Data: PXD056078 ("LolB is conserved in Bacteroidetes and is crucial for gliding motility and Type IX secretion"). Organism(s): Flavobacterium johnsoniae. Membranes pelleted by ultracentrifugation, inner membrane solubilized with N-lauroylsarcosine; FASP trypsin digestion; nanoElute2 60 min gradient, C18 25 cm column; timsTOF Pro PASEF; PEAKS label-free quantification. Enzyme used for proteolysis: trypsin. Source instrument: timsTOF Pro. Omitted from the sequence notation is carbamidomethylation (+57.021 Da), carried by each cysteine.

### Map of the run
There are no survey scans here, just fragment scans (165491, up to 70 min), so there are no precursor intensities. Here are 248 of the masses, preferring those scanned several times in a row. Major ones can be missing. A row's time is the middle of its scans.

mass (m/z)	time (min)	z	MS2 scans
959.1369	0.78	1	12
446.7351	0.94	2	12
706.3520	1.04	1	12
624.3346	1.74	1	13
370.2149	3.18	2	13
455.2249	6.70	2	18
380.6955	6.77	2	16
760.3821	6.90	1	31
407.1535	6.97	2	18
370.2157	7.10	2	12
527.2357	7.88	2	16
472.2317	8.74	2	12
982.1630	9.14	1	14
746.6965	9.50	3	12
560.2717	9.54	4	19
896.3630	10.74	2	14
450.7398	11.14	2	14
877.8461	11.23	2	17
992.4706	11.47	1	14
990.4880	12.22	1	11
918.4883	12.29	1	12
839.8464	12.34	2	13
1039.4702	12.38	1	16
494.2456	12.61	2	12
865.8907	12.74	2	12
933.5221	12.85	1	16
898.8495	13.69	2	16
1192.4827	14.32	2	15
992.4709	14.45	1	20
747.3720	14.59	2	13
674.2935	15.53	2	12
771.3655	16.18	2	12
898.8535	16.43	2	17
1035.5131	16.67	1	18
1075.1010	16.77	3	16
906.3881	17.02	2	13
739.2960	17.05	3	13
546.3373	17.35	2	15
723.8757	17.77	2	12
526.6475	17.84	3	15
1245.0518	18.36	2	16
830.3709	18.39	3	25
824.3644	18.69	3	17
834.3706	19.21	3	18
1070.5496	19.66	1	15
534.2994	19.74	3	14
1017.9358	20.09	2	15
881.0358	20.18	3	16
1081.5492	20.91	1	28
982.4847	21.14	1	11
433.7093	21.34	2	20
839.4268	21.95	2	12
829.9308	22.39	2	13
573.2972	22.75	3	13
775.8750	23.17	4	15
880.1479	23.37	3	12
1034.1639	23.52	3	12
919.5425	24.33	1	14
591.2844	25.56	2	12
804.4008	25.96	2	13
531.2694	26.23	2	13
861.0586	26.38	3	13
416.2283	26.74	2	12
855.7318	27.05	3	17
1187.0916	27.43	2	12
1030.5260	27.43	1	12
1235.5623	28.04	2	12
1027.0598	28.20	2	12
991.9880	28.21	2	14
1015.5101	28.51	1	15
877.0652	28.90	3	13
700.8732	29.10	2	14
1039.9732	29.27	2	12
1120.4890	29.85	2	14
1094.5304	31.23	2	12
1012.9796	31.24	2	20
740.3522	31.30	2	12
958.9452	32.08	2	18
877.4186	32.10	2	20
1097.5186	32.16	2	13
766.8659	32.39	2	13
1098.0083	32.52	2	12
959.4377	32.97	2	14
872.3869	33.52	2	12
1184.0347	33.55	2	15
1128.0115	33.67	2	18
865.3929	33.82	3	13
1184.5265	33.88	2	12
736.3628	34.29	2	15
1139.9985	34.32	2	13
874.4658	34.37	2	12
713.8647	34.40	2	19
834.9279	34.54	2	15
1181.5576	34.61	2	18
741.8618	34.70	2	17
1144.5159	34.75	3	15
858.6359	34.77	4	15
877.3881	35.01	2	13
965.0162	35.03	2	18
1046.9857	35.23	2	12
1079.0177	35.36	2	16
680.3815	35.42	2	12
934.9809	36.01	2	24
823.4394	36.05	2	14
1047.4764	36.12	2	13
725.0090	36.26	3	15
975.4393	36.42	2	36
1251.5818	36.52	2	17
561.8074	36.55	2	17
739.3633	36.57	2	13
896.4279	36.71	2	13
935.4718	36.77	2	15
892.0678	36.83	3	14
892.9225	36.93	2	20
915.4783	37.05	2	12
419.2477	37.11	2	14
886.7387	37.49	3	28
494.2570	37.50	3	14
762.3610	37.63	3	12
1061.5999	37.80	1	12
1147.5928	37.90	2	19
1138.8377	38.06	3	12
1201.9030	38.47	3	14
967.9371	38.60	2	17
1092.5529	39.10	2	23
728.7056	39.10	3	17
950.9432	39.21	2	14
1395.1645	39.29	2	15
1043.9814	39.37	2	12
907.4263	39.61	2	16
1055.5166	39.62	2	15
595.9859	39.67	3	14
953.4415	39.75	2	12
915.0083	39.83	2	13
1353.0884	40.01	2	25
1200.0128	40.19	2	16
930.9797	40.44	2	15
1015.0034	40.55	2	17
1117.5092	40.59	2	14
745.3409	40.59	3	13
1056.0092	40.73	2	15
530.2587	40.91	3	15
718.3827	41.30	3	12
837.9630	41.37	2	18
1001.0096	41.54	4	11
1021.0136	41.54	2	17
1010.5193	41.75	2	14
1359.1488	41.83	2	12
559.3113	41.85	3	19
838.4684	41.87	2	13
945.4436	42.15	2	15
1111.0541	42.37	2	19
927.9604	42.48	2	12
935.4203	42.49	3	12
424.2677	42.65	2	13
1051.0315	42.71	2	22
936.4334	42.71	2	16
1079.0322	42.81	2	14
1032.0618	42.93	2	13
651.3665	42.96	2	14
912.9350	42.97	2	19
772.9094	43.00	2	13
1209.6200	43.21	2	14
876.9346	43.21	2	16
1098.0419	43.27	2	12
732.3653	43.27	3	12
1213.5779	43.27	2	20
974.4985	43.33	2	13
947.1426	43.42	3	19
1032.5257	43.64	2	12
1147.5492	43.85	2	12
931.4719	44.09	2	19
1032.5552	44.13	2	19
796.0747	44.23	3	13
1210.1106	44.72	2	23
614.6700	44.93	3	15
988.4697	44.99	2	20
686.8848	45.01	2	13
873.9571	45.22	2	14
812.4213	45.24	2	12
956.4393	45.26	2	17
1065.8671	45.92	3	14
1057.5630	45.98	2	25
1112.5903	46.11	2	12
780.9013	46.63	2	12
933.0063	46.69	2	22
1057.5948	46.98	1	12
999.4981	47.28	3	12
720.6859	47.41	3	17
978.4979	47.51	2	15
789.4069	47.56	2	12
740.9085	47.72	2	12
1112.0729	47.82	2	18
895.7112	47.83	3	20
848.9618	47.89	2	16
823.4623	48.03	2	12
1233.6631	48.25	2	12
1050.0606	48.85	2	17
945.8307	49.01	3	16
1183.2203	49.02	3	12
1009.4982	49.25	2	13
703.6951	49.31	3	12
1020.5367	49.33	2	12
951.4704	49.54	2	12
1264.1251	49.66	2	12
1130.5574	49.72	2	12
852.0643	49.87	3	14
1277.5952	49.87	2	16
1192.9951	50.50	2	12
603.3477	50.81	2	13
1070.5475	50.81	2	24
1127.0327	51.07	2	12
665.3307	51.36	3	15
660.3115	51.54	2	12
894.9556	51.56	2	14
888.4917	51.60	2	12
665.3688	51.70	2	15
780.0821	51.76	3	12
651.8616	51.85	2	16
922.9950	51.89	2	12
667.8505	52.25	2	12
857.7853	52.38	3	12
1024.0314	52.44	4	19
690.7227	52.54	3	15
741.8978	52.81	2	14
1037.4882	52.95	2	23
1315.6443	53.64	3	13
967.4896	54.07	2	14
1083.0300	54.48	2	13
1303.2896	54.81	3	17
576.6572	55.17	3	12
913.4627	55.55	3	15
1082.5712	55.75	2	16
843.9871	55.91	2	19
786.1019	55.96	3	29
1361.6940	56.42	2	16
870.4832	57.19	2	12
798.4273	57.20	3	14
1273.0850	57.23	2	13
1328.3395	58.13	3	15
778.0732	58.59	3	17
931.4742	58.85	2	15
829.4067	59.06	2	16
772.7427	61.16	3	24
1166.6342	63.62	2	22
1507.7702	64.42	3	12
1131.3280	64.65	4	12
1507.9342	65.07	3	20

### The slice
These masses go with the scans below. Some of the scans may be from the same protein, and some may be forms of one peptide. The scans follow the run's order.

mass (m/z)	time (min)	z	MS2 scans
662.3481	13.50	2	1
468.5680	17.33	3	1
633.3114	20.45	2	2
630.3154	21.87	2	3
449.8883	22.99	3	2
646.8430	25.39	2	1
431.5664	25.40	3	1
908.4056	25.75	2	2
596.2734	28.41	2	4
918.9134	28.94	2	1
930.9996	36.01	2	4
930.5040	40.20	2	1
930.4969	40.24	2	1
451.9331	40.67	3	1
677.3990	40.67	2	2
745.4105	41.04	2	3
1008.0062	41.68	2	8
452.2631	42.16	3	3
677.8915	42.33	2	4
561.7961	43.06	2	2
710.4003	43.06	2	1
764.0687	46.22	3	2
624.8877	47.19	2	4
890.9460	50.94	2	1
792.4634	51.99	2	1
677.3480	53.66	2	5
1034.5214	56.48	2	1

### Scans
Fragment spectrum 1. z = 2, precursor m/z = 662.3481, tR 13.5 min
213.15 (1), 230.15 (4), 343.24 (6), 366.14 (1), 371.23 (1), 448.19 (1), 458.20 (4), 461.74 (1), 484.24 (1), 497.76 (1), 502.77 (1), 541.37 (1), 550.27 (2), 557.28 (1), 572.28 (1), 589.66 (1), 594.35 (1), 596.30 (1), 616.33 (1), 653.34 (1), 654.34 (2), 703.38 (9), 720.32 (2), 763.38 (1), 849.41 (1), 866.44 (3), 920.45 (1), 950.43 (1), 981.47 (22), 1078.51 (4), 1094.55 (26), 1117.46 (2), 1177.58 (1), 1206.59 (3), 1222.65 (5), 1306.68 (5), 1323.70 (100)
Call: TKIDYSNQQVK
Certainty: 99%
From: Outer membrane protein-like protein (Fjoh_4284, A5FBY3)
Marked peaks: 343.24: b_3; 458.20: internal SNQQ; 653.34: precursor-H2O++; 703.38: y_6; 849.41: y_7-NH3; 866.44: y_7; 981.47: y_8; 1078.51: b_9; 1094.55: y_9; 1177.58: b_10; 1222.65: y_10; 1323.70: precursor

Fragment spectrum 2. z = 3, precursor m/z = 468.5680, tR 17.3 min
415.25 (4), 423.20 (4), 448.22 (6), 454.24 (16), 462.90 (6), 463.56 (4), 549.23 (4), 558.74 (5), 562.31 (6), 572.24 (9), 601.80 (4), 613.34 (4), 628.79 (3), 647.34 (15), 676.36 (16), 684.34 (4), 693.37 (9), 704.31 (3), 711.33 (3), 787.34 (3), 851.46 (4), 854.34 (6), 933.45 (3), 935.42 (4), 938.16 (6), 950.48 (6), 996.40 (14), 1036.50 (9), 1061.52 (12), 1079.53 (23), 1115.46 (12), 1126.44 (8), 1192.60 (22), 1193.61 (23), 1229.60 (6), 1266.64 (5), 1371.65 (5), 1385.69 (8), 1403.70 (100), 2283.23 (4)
Call: QT[-18.0106]IEQENFTRR
Certainty: 70%
Runners-up: QTIE[-18.0106]QENFTRR (prob. 5%)
From: Response regulator receiver protein (Fjoh_3751, A5FDF8), if the peptide is right
Marked peaks for the leading candidate: 415.25: y_3-NH3; 462.90: precursor-NH3+++; 562.31: y_4-NH3; 676.36: y_5-NH3; 693.37: y_5; 711.33: b_6; 933.45: y_7-NH3; 950.48: y_7; 1061.52: y_8-H2O; 1079.53: y_8; 1192.60: y_9; 1193.61: y_9 isotope; 1229.60: b_10; 1403.70: precursor

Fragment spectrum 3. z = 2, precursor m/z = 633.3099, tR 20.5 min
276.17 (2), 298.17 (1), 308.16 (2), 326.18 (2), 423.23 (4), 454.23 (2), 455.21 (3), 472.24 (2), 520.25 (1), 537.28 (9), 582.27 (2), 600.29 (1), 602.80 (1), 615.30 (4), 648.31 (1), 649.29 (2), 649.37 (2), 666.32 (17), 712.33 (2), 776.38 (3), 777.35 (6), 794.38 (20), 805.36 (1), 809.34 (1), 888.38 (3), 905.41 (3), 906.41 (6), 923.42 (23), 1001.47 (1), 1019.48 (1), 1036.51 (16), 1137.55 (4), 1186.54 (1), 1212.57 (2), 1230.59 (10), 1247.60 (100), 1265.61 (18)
Call: QTIEQENFTR
Certainty: 99%
From: Response regulator receiver protein (Fjoh_3751, A5FDF8)
Marked peaks: 276.17: y_2; 423.23: y_3; 454.23: b_4-H2O; 455.21: b_4-NH3; 472.24: b_4; 520.25: y_4-NH3; 537.28: y_4; 600.29: b_5; 648.31: y_5-H2O; 649.29: y_5-NH3; 666.32: y_5; 776.38: y_6-H2O; 777.35: y_6-NH3; 794.38: y_6; 905.41: y_7-H2O; 906.41: y_7-NH3; 923.42: y_7; 1019.48: y_8-NH3; 1036.51: y_8; 1137.55: y_9; 1265.61: precursor

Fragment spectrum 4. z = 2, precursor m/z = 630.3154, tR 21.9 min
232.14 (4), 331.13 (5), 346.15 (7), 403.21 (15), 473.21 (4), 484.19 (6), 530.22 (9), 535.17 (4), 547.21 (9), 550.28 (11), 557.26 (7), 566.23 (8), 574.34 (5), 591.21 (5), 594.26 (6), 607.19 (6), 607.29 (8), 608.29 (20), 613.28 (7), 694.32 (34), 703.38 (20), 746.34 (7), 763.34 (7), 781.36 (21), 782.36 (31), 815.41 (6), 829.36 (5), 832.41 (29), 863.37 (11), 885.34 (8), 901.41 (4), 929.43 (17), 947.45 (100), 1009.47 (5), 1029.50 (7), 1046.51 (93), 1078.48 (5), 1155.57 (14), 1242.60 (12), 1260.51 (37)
Call: NVVDEENITAR
Certainty: 99%
From: Response regulator receiver protein (Fjoh_3751, A5FDF8)
Marked peaks: 557.26: b_5; 574.34: y_5; 703.38: y_6; 832.41: y_7; 929.43: y_8-H2O; 947.45: y_8; 1029.50: y_9-NH3; 1046.51: y_9

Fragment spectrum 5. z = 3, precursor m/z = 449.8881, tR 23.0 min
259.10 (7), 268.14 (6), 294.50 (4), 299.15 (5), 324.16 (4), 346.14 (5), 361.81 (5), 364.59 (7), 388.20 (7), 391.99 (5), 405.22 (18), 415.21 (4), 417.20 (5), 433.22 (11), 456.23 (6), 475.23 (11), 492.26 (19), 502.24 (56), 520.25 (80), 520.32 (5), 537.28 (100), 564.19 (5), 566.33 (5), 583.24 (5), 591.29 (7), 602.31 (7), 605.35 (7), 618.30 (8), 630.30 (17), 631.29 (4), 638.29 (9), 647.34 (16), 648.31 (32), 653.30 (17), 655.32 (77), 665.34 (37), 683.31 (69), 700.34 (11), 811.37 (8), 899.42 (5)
Call: REFSYQSFQR
Certainty: 90%
From: Response regulator receiver protein (Fjoh_3751, A5FDF8)
Marked peaks: 268.14: b_2-H2O; 324.16: y_5-H2O++; 433.22: b_3; 492.26: a_4; 502.24: b_4-H2O; 520.25: b_4; 537.28: y_4; 648.31: y_5-NH3; 665.34: y_5; 683.31: b_5; 811.37: b_6

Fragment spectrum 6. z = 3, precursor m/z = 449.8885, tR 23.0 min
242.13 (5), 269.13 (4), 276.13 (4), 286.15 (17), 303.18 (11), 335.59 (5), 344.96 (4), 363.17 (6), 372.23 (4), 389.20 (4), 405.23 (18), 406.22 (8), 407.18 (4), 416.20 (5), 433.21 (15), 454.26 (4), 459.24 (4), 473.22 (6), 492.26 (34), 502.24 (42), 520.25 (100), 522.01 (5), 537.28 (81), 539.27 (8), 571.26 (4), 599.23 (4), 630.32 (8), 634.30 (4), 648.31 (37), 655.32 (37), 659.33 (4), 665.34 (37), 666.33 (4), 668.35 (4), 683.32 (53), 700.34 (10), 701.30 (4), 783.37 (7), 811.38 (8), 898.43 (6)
The same precursor as scan 5 and at about the same time. Recurring here: that scan's b_3, b_4, b_5, b_6, y_4 and y_5.
Call: REFSYQSFQR
Certainty: 99%
From: Response regulator receiver protein (Fjoh_3751, A5FDF8)
Marked peaks: 269.13: b_2-NH3; 286.15: b_2; 303.18: y_2; 363.17: internal QSF; 416.20: b_3-NH3; 433.21: b_3; 492.26: a_4; 502.24: b_4-H2O; 520.25: b_4; 537.28: y_4; 648.31: y_5-NH3; 655.32: a_5; 665.34: y_5; 683.32: b_5; 783.37: a_6; 811.38: b_6

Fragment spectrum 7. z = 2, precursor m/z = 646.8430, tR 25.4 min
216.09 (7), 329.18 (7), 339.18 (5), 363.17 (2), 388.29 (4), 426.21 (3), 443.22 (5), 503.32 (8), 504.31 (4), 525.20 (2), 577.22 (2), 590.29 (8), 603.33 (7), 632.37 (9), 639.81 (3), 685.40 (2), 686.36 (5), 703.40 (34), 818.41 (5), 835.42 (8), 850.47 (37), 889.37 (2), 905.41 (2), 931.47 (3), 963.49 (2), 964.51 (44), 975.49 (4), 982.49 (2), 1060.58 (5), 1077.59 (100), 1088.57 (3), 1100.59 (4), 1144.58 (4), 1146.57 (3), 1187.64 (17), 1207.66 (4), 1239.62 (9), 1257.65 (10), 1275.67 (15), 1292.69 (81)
Call: SQLNFAEDKIK
Certainty: 99%
From: Outer membrane protein-like protein (Fjoh_4284, A5FBY3)
Marked peaks: 329.18: b_3; 388.29: y_3; 443.22: b_4; 503.32: y_4; 590.29: b_5; 603.33: y_10++; 632.37: y_5; 685.40: y_6-H2O; 686.36: y_6-NH3; 703.40: y_6; 850.47: y_7; 905.41: b_8; 964.51: y_8; 1060.58: y_9-NH3; 1077.59: y_9; 1146.57: b_10; 1187.64: y_10-H2O; 1292.69: precursor

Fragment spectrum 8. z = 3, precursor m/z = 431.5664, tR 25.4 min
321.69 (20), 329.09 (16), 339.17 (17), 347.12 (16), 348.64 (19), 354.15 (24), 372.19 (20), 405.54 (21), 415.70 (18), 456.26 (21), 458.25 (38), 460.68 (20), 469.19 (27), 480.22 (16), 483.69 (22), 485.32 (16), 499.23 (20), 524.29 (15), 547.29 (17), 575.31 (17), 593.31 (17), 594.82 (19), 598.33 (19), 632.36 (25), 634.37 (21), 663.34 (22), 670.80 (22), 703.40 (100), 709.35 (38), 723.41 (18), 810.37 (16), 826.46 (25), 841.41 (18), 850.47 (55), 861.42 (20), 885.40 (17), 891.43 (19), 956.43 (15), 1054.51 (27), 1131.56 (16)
The same neutral mass as scan 7, at another charge and at about the same time. Shared peaks include that scan's y_5, y_6 and y_7.
Call: SQLNFAEDKIK
Certainty: 90%
From: Outer membrane protein-like protein (Fjoh_4284, A5FBY3)
Marked peaks: 594.82: y_10-NH3++; 632.36: y_5; 703.40: y_6; 850.47: y_7

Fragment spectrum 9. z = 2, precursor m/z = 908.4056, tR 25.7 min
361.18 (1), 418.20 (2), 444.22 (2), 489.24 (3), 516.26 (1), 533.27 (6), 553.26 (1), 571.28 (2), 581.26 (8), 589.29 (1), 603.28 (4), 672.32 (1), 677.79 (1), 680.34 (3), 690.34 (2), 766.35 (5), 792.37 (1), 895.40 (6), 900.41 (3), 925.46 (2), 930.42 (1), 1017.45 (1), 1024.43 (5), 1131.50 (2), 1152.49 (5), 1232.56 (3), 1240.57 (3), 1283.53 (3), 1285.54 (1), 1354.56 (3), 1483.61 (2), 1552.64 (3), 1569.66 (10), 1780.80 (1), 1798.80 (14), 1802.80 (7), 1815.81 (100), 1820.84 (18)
Call: FVSQAMQEEYNQADR
Certainty: 99%
From: Outer membrane protein-like protein (Fjoh_4284, A5FBY3)
Marked peaks: 361.18: y_3; 444.22: b_4-H2O; 489.24: y_4; 516.26: b_5-NH3; 533.27: b_5; 603.28: y_5; 677.79: y_11++; 766.35: y_6; 792.37: b_7; 895.40: y_7; 1024.43: y_8; 1152.49: y_9; 1283.53: y_10; 1354.56: y_11; 1552.64: y_13-NH3; 1569.66: y_13; 1815.81: precursor

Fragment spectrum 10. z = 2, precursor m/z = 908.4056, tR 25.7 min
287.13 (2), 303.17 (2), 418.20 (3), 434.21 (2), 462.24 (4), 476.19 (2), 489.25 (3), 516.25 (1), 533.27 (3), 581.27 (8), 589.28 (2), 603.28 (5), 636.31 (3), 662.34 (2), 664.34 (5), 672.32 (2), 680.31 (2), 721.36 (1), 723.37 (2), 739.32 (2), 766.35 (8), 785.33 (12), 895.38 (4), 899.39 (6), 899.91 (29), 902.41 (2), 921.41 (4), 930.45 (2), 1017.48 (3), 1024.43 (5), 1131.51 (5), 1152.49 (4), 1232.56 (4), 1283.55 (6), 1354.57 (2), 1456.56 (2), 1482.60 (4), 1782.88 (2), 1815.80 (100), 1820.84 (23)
The same precursor as scan 9 and at about the same time. Shared peaks include scan 9's b_5, y_5, y_6, y_7, y_8, y_9, y_10 and y_11.
Call: FVSQAMQEEYNQADR
Certainty: 99%
From: Outer membrane protein-like protein (Fjoh_4284, A5FBY3)
Marked peaks: 287.13: internal SQA; 462.24: b_4; 516.25: b_5-NH3; 533.27: b_5; 603.28: y_5; 766.35: y_6; 785.33: y_13++; 895.38: y_7; 899.39: precursor-H2O++; 921.41: b_8; 1024.43: y_8; 1152.49: y_9; 1283.55: y_10; 1354.57: y_11; 1482.60: y_12; 1815.80: precursor

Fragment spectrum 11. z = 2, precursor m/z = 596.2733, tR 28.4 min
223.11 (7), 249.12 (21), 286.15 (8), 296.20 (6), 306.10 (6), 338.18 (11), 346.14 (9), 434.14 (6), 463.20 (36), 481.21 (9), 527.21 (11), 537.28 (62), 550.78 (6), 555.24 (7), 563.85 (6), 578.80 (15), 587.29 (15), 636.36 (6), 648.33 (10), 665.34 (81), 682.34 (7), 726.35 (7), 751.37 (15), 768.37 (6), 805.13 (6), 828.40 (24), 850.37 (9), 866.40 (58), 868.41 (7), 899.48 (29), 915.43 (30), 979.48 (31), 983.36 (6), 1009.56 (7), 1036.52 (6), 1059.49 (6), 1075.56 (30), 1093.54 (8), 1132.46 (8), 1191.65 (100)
Compared with scan 5, this peptide measures about 156.11 Da lighter. The peaks in common include scan 5's y_4 and y_5. Moved by the same mass: scan 5's b_5 to 527.21 (b_4 here).
Call: EFSYQSFQR
Certainty: 99%
From: Response regulator receiver protein (Fjoh_3751, A5FDF8)
Marked peaks: 249.12: a_2; 286.15: y_2-NH3; 527.21: b_4; 537.28: y_4; 665.34: y_5; 828.40: y_6; 915.43: y_7

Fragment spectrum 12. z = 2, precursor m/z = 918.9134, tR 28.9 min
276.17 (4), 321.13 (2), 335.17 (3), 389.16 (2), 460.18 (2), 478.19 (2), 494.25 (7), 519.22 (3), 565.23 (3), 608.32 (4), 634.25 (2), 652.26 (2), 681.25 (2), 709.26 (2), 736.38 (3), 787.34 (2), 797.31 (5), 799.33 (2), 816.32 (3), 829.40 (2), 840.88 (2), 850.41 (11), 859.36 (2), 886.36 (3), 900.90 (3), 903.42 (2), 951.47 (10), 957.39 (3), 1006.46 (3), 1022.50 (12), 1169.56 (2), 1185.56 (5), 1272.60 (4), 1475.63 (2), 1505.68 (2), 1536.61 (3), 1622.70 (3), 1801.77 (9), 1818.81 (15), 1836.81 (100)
Call: ASGFDSSYATNQNAFTR
Certainty: 99%
From: Outer membrane protein-like protein (Fjoh_4284, A5FBY3)
Marked peaks: 276.17: y_2; 460.18: b_5-H2O; 478.19: b_5; 565.23: b_6; 608.32: y_5; 634.25: b_7-H2O; 652.26: b_7; 736.38: y_6; 797.31: b_8-H2O; 850.41: y_7; 886.36: b_9; 951.47: y_8; 1022.50: y_9; 1185.56: y_10; 1272.60: y_11; 1836.81: precursor

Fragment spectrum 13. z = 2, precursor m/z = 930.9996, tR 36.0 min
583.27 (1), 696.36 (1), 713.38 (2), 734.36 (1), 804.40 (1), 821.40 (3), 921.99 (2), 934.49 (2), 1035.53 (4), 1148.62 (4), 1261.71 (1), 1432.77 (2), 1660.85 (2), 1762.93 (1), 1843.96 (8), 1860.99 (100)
Call: VTLDGNLLTISSEKENK
Certainty: 99%
From: Response regulator receiver protein (Fjoh_3751, A5FDF8)
Marked peaks: 583.27: b_6-NH3; 696.36: b_7-NH3; 713.38: b_7; 734.36: y_6; 821.40: y_7; 921.99: precursor-H2O++; 934.49: y_8; 1035.53: y_9; 1148.62: y_10; 1261.71: y_11; 1432.77: y_13; 1660.85: y_15; 1860.99: precursor

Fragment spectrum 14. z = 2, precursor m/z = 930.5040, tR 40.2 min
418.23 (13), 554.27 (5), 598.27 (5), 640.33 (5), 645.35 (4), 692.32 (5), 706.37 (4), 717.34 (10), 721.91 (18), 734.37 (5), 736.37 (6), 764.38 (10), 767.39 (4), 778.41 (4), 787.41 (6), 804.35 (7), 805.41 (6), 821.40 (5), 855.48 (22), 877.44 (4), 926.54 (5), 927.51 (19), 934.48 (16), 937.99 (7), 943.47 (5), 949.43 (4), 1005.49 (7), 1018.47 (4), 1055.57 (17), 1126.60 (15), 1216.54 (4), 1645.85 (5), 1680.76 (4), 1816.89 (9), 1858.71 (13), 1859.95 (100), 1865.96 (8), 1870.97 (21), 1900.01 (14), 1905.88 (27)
Call: ITLENYAEAPIQVEAAK
Certainty: 90%
From: Outer membrane protein-like protein (Fjoh_4284, A5FBY3)
Marked peaks: 418.23: y_4; 645.35: y_6; 706.37: a_6; 717.34: b_6-NH3; 734.37: b_6; 787.41: b_7-H2O; 805.41: b_7; 855.48: y_8; 926.54: y_9; 1005.49: b_9; 1055.57: y_10; 1126.60: y_11; 1645.85: y_15

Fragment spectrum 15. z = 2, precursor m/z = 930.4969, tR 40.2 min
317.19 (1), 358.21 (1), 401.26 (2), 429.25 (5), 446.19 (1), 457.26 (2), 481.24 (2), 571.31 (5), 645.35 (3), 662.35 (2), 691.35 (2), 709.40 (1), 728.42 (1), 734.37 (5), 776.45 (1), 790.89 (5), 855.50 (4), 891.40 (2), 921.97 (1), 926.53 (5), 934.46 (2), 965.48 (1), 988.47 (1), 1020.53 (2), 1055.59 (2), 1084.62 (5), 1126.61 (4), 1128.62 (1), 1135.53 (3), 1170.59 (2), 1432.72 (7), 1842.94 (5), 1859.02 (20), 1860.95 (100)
Same precursor as scan 14 and at about the same time. Recurring here: that scan's b_6, y_6, y_8, y_9, y_10 and y_11.
Call: ITLENYAEAPIQVEAAK
Certainty: 90%
From: Outer membrane protein-like protein (Fjoh_4284, A5FBY3)
Marked peaks: 457.26: b_4; 571.31: b_5; 645.35: y_6; 734.37: b_6; 855.50: y_8; 921.97: precursor-NH3++; 926.53: y_9; 934.46: b_8; 988.47: b_9-NH3; 1055.59: y_10; 1126.61: y_11

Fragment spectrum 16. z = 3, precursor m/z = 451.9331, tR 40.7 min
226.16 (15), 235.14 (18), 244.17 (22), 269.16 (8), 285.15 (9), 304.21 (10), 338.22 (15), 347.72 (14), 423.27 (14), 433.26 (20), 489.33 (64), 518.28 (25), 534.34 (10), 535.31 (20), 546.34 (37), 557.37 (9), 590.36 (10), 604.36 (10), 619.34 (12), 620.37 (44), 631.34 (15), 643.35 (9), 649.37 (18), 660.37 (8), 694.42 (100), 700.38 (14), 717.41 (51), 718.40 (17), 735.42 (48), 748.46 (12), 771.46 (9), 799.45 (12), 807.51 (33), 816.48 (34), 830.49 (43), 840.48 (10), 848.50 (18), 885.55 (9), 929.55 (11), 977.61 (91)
Call: YVNGLLHLSIPK
Certainty: 99%
From: Response regulator receiver protein (Fjoh_3751, A5FDF8)
Marked peaks: 235.14: a_2; 244.17: y_2; 347.72: y_6++; 546.34: y_10++; 557.37: y_5; 643.35: b_6-NH3; 660.37: b_6; 694.42: y_6; 807.51: y_7; 977.61: y_9

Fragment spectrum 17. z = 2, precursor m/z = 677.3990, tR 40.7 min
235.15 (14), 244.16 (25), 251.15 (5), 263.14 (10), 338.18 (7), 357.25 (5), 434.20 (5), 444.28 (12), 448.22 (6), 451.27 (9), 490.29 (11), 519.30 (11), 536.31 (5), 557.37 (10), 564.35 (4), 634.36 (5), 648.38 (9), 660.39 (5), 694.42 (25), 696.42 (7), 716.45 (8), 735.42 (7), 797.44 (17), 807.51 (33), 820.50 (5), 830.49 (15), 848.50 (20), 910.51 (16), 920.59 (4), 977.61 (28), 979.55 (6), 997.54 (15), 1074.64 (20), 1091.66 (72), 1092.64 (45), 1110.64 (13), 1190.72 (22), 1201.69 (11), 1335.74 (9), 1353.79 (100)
The same neutral mass as scan 16, at another charge and at about the same time. Shared peaks include scan 16's y_2, y_5, y_6, y_7 and y_9.
Call: YVNGLLHLSIPK
Certainty: 99%
From: Response regulator receiver protein (Fjoh_3751, A5FDF8)
Marked peaks: 235.15: a_2; 244.16: y_2; 251.15: internal LH; 263.14: b_2; 338.18: internal HLS; 357.25: y_3; 434.20: b_4; 444.28: y_4; 451.27: internal LHLS; 557.37: y_5; 694.42: y_6; 797.44: b_7; 807.51: y_7; 910.51: b_8; 920.59: y_8; 977.61: y_9; 979.55: b_9-H2O; 997.54: b_9; 1074.64: y_10-NH3; 1091.66: y_10; 1110.64: b_10; 1190.72: y_11; 1353.79: precursor

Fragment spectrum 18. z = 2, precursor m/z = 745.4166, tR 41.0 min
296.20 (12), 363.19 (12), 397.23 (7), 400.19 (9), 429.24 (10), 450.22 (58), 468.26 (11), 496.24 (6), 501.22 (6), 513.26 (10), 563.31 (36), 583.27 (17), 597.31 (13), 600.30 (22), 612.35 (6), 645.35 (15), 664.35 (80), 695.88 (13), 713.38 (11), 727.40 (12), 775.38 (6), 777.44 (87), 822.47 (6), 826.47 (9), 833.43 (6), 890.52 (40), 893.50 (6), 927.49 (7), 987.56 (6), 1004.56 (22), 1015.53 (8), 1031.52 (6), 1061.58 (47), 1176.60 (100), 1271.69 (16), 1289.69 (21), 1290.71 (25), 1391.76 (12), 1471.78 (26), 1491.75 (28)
Compared with scan 13, the neutral mass is about 371.17 Da lighter. Shared peaks include that scan's b_7. Shifted by that mass: that scan's y_6 to 363.19 (y_3 here), y_8 to 563.31 (y_5 here), y_9 to 664.35 (y_6 here), y_13 to 1061.58 (y_10 here), y_15 to 1289.69 (y_12 here).
Call: VTLDGNLLTISSEK
Certainty: 90%
From: Response regulator receiver protein (Fjoh_3751, A5FDF8)
Marked peaks: 296.20: b_3-H2O; 363.19: y_3; 429.24: b_4; 450.22: y_4; 563.31: y_5; 583.27: b_6-NH3; 600.30: b_6; 645.35: y_12++; 664.35: y_6; 695.88: y_13++; 713.38: b_7; 777.44: y_7; 826.47: b_8; 890.52: y_8; 1004.56: y_9; 1061.58: y_10; 1176.60: y_11; 1271.69: y_12-H2O; 1289.69: y_12

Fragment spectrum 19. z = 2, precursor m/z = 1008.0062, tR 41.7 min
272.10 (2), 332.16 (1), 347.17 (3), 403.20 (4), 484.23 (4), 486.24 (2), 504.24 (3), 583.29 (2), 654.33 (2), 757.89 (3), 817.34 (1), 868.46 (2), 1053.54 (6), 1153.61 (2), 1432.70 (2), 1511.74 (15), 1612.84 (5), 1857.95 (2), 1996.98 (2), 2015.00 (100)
Call: SNQRPLNGPSTTGNSSGKGR
Certainty: 60%
From: Uncharacterized protein (SAMN05444388_106194, A0A1M5Q5P3), if the peptide is right
Marked peaks: 486.24: b_4; 583.29: b_5; 1432.70: y_15; 1511.74: b_15; 2015.00: precursor

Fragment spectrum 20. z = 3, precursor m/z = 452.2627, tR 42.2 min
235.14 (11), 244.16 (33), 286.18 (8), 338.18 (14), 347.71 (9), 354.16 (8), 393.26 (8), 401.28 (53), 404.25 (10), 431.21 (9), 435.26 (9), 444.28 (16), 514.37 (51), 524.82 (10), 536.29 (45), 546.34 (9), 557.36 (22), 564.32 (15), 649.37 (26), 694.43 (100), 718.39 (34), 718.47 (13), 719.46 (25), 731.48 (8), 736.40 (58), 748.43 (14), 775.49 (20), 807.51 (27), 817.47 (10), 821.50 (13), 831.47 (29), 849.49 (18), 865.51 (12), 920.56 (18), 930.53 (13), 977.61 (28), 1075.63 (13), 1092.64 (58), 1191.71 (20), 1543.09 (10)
Against scan 17, the neutral mass is about 0.98 Da heavier. Shared peaks include scan 17's y_2, y_4, y_5, y_6, y_7 and y_9. Shifted by that mass: that scan's y_10 to 1092.64, y_11 to 1191.71.
Call: YVN[+0.9840]GLLHLSIPK
Certainty: 95%
From: Response regulator receiver protein (Fjoh_3751, A5FDF8)
Marked peaks: 235.14: a_2; 244.16: y_2; 338.18: internal HLS; 347.71: y_6++; 444.28: y_4; 557.36: y_5; 694.43: y_6; 807.51: y_7; 977.61: y_9; 1075.63: y_10-NH3; 1092.64: y_10; 1191.71: y_11

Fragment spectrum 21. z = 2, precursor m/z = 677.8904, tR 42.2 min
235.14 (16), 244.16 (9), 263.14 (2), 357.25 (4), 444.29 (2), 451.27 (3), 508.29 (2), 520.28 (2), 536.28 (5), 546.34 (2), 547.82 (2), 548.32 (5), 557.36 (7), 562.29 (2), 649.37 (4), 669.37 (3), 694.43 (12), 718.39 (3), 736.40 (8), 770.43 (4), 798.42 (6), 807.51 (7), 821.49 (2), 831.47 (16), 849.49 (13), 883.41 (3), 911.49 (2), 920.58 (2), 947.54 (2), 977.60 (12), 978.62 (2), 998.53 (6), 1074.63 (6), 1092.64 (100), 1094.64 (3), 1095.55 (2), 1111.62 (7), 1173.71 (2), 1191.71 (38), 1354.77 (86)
Same neutral mass as scan 20, in a different charge state and at about the same time. The peaks in common include that scan's y_2, y_4, y_5, y_6, y_7, y_9, y_10 and y_11.
Call: YVN[+0.9840]GLLHLSIPK
Certainty: 99%
From: Response regulator receiver protein (Fjoh_3751, A5FDF8)
Marked peaks: 235.14: a_2; 244.16: y_2; 263.14: b_2; 357.25: y_3; 444.29: y_4; 451.27: internal LHLS; 557.36: y_5; 669.37: precursor-NH3++; 694.43: y_6; 798.42: b_7; 807.51: y_7; 911.49: b_8; 920.58: y_8; 977.60: y_9; 998.53: b_9; 1074.63: y_10-H2O; 1092.64: y_10; 1111.62: b_10; 1173.71: y_11-H2O; 1191.71: y_11; 1354.77: precursor

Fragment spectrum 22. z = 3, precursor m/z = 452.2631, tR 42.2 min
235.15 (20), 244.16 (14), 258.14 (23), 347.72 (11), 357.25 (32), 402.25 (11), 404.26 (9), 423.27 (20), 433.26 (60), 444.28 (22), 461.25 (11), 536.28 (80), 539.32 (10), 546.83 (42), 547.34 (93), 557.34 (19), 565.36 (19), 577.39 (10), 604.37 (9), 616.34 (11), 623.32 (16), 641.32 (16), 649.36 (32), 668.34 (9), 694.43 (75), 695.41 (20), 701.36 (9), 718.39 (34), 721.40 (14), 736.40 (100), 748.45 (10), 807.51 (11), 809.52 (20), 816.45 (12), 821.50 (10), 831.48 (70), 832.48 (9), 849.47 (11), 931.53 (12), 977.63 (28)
The same precursor as scan 20 and at about the same time. Shared peaks include that scan's y_2, y_4, y_6, y_6++, y_7 and y_9.
Call: YVN[+0.9840]GLLHLSIPK
Certainty: 95%
From: Response regulator receiver protein (Fjoh_3751, A5FDF8)
Marked peaks: 235.15: a_2; 244.16: y_2; 347.72: y_6++; 357.25: y_3; 404.26: y_7++; 444.28: y_4; 546.83: y_10++; 694.43: y_6; 807.51: y_7; 977.63: y_9

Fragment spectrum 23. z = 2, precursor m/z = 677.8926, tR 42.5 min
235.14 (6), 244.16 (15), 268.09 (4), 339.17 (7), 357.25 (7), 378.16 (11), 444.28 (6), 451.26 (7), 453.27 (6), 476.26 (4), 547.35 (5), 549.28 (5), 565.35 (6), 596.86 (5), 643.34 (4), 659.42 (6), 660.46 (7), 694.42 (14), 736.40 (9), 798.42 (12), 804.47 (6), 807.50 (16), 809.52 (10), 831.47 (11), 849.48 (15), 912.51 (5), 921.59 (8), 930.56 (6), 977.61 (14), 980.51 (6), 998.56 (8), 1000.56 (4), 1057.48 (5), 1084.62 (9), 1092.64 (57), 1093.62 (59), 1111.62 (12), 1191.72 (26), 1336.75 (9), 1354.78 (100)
Same neutral mass as scan 22, in a different charge state and at about the same time. Shared peaks include scan 22's y_2, y_3, y_4, y_6, y_7 and y_9.
Call: YVN[+0.9840]GLLHLSIPK
Certainty: 99%
From: Response regulator receiver protein (Fjoh_3751, A5FDF8)
Marked peaks: 235.14: a_2; 244.16: y_2; 357.25: y_3; 378.16: b_3; 444.28: y_4; 643.34: b_6-H2O; 694.42: y_6; 798.42: b_7; 807.50: y_7; 977.61: y_9; 980.51: b_9-H2O; 1092.64: y_10; 1093.62: b_10-H2O; 1111.62: b_10; 1191.72: y_11; 1354.78: precursor

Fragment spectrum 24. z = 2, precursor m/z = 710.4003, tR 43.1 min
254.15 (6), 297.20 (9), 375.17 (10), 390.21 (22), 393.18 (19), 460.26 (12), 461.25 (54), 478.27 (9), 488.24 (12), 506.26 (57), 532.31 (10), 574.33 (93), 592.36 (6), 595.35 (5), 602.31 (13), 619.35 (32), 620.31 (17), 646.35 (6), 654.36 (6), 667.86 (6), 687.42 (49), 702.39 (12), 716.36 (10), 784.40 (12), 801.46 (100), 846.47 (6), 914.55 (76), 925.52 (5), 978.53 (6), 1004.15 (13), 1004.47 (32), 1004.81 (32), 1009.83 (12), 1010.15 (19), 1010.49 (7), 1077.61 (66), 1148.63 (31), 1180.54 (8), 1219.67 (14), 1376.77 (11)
Call: ISAAYLNLLASQR
Certainty: 99%
From: Outer membrane protein-like protein (Fjoh_4284, A5FBY3)
Marked peaks: 254.15: b_3-H2O; 390.21: y_3; 393.18: internal SAAY; 461.25: y_4; 478.27: a_5; 488.24: b_5-H2O; 506.26: b_5; 574.33: y_5; 619.35: b_6; 687.42: y_6; 716.36: b_7-NH3; 801.46: y_7; 846.47: b_8; 914.55: y_8; 1077.61: y_9; 1148.63: y_10; 1219.67: y_11

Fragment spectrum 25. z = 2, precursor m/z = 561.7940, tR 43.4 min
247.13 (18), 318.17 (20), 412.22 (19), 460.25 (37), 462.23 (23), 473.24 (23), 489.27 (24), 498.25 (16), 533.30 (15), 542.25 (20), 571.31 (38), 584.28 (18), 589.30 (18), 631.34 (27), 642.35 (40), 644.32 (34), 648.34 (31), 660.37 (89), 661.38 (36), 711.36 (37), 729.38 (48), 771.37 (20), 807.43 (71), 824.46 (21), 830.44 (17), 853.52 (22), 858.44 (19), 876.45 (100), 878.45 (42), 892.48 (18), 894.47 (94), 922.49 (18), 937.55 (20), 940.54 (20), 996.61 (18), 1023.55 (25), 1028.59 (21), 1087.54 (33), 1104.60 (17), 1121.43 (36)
Call: DLDKVASFLD
Certainty: 90%
From: Arsenate reductase (SAMN05444388_102340, A0A1M5J180)
Marked peaks: 247.13: y_2; 571.31: b_5; 642.35: b_6; 711.36: b_7-H2O; 729.38: b_7; 858.44: b_8-H2O; 876.45: b_8; 894.47: y_8

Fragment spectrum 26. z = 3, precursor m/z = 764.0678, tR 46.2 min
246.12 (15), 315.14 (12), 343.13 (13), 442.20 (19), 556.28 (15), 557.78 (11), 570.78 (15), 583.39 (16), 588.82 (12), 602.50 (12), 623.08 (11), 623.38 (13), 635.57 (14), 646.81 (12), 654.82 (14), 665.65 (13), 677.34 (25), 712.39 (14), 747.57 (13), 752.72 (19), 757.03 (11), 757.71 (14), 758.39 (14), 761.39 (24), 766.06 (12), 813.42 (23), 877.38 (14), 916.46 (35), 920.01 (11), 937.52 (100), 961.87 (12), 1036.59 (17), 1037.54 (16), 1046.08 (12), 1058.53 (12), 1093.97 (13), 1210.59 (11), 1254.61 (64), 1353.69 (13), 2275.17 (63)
Call: AEIDRDIVNNNVWQSYLLK
Certainty: 90%
From: Outer membrane protein-like protein (Fjoh_4284, A5FBY3)
Marked peaks: 442.20: internal VNNN; 570.78: b_10++; 623.38: y_5; 677.34: b_12++; 758.39: precursor-NH3+++; 813.42: b_7; 937.52: y_7; 1036.59: y_8; 1254.61: b_11; 1353.69: b_12

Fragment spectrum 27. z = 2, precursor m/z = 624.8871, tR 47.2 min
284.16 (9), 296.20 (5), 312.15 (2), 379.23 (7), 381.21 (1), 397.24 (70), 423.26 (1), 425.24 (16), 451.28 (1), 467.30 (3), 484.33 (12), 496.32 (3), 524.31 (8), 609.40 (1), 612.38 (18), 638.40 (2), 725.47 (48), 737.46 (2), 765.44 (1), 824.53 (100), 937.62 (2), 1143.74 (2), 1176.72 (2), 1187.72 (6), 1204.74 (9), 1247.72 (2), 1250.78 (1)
Call: unidentified

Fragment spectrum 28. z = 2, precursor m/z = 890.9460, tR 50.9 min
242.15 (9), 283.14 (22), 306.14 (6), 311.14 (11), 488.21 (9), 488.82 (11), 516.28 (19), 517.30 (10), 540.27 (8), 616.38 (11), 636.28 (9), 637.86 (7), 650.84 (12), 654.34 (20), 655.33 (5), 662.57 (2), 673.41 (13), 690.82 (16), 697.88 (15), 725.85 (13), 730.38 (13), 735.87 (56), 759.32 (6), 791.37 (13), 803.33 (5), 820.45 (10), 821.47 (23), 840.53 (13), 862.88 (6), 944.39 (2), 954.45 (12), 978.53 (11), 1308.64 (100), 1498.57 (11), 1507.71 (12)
Call: FYYPTMSAFGVLQTR
Certainty: 90%
From: Outer membrane protein-like protein (Fjoh_4284, A5FBY3)
Marked peaks: 283.14: a_2; 306.14: internal SAF; 311.14: b_2; 517.30: y_4; 616.38: y_5; 654.34: y_12++; 673.41: y_6; 735.87: y_13++; 803.33: b_6; 978.53: y_9

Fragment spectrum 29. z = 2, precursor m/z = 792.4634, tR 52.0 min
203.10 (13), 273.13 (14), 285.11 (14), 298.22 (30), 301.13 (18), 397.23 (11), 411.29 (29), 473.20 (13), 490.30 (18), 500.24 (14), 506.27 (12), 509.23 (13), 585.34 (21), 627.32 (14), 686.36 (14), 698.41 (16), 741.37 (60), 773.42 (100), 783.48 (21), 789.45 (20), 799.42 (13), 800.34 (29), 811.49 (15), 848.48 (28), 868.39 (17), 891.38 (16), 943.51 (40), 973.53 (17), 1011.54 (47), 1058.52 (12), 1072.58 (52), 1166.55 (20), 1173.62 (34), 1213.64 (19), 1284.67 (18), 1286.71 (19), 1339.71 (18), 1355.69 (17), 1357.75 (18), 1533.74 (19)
Call: no reliable match

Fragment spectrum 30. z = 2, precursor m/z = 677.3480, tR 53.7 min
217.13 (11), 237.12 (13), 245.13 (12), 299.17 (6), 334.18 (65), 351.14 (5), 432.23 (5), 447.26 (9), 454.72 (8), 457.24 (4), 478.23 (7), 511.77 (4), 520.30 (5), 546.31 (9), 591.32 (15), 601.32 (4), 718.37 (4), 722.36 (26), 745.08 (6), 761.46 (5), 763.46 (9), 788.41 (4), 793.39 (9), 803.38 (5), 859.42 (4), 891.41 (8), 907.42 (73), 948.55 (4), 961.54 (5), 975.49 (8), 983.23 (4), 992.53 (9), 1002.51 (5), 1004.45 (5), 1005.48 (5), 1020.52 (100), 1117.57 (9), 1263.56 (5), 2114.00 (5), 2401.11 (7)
Call: none found

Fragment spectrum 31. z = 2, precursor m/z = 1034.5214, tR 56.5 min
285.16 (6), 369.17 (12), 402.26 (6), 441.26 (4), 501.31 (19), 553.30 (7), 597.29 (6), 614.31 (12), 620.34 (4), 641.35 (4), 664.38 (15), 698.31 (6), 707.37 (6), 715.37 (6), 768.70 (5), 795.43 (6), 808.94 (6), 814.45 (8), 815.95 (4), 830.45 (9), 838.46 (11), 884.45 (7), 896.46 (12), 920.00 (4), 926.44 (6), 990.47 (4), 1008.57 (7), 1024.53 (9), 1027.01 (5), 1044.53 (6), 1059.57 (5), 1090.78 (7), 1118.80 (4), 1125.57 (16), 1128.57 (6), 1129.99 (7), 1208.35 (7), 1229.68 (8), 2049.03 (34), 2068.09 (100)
Call: NGLTDLTDLTQTMYVLNR
Certainty: 99%
From: Outer membrane protein-like protein (Fjoh_4284, A5FBY3)
Marked peaks: 285.16: b_3; 369.17: b_4-NH3; 501.31: y_4; 597.29: b_6-NH3; 614.31: b_6; 664.38: y_5; 715.37: b_7; 795.43: y_6; 896.46: y_7; 926.44: b_9-NH3; 1024.53: y_8; 1044.53: b_10; 1125.57: y_9

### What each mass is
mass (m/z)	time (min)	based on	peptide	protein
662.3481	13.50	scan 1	TKIDYSNQQVK	Outer membrane protein-like protein (A5FBY3)
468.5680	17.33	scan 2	QT[-18.0106]IEQENFTRR (uncertain)	Response regulator receiver protein (A5FDF8), if the peptide is right
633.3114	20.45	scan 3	QTIEQENFTR	Response regulator receiver protein (A5FDF8)
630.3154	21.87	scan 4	NVVDEENITAR	Response regulator receiver protein (A5FDF8)
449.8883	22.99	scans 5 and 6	REFSYQSFQR	Response regulator receiver protein (A5FDF8)
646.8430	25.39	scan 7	SQLNFAEDKIK	Outer membrane protein-like protein (A5FBY3)
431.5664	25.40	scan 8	SQLNFAEDKIK	Outer membrane protein-like protein (A5FBY3)
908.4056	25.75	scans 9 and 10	FVSQAMQEEYNQADR	Outer membrane protein-like protein (A5FBY3)
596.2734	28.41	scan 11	EFSYQSFQR	Response regulator receiver protein (A5FDF8)
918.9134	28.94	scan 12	ASGFDSSYATNQNAFTR	Outer membrane protein-like protein (A5FBY3)
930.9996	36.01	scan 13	VTLDGNLLTISSEKENK	Response regulator receiver protein (A5FDF8)
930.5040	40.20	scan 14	ITLENYAEAPIQVEAAK	Outer membrane protein-like protein (A5FBY3)
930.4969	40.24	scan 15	ITLENYAEAPIQVEAAK	Outer membrane protein-like protein (A5FBY3)
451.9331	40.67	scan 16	YVNGLLHLSIPK	Response regulator receiver protein (A5FDF8)
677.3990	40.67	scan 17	YVNGLLHLSIPK	Response regulator receiver protein (A5FDF8)
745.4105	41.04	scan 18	VTLDGNLLTISSEK	Response regulator receiver protein (A5FDF8)
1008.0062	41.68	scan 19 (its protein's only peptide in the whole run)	SNQRPLNGPSTTGNSSGKGR (uncertain)	Uncharacterized protein (A0A1M5Q5P3), if the peptide is right (rests on one peptide)
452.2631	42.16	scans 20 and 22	YVN[+0.9840]GLLHLSIPK	Response regulator receiver protein (A5FDF8)
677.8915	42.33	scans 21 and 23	YVN[+0.9840]GLLHLSIPK	Response regulator receiver protein (A5FDF8)
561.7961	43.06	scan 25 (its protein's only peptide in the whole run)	DLDKVASFLD	Arsenate reductase (A0A1M5J180) (rests on one peptide)
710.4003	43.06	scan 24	ISAAYLNLLASQR	Outer membrane protein-like protein (A5FBY3)
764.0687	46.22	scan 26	AEIDRDIVNNNVWQSYLLK	Outer membrane protein-like protein (A5FBY3)
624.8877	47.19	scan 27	no label	-
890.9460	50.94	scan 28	FYYPTMSAFGVLQTR	Outer membrane protein-like protein (A5FBY3)
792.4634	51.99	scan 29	no label	-
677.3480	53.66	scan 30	no label	-
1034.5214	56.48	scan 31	NGLTDLTDLTQTMYVLNR	Outer membrane protein-like protein (A5FBY3)

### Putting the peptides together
- Scans 1, 7, 8, 9, 10, 12, 14, 15, 24, 26, 28 and 31: 9 peptides of Outer membrane protein-like protein (Fjoh_4284, A5FBY3). These scans cover residues 172-184, 289-299, 304-335, 373-387, 391-418 and 430-466 of its 480 residues.
- Scans 3, 4, 5, 6, 11, 13, 16, 17, 18, 20, 21, 22 and 23: 7 peptides of Response regulator receiver protein (Fjoh_3751, A5FDF8). These scans cover residues 70-106 and 113-135 of its 150 residues. Scan 2 may belong here too.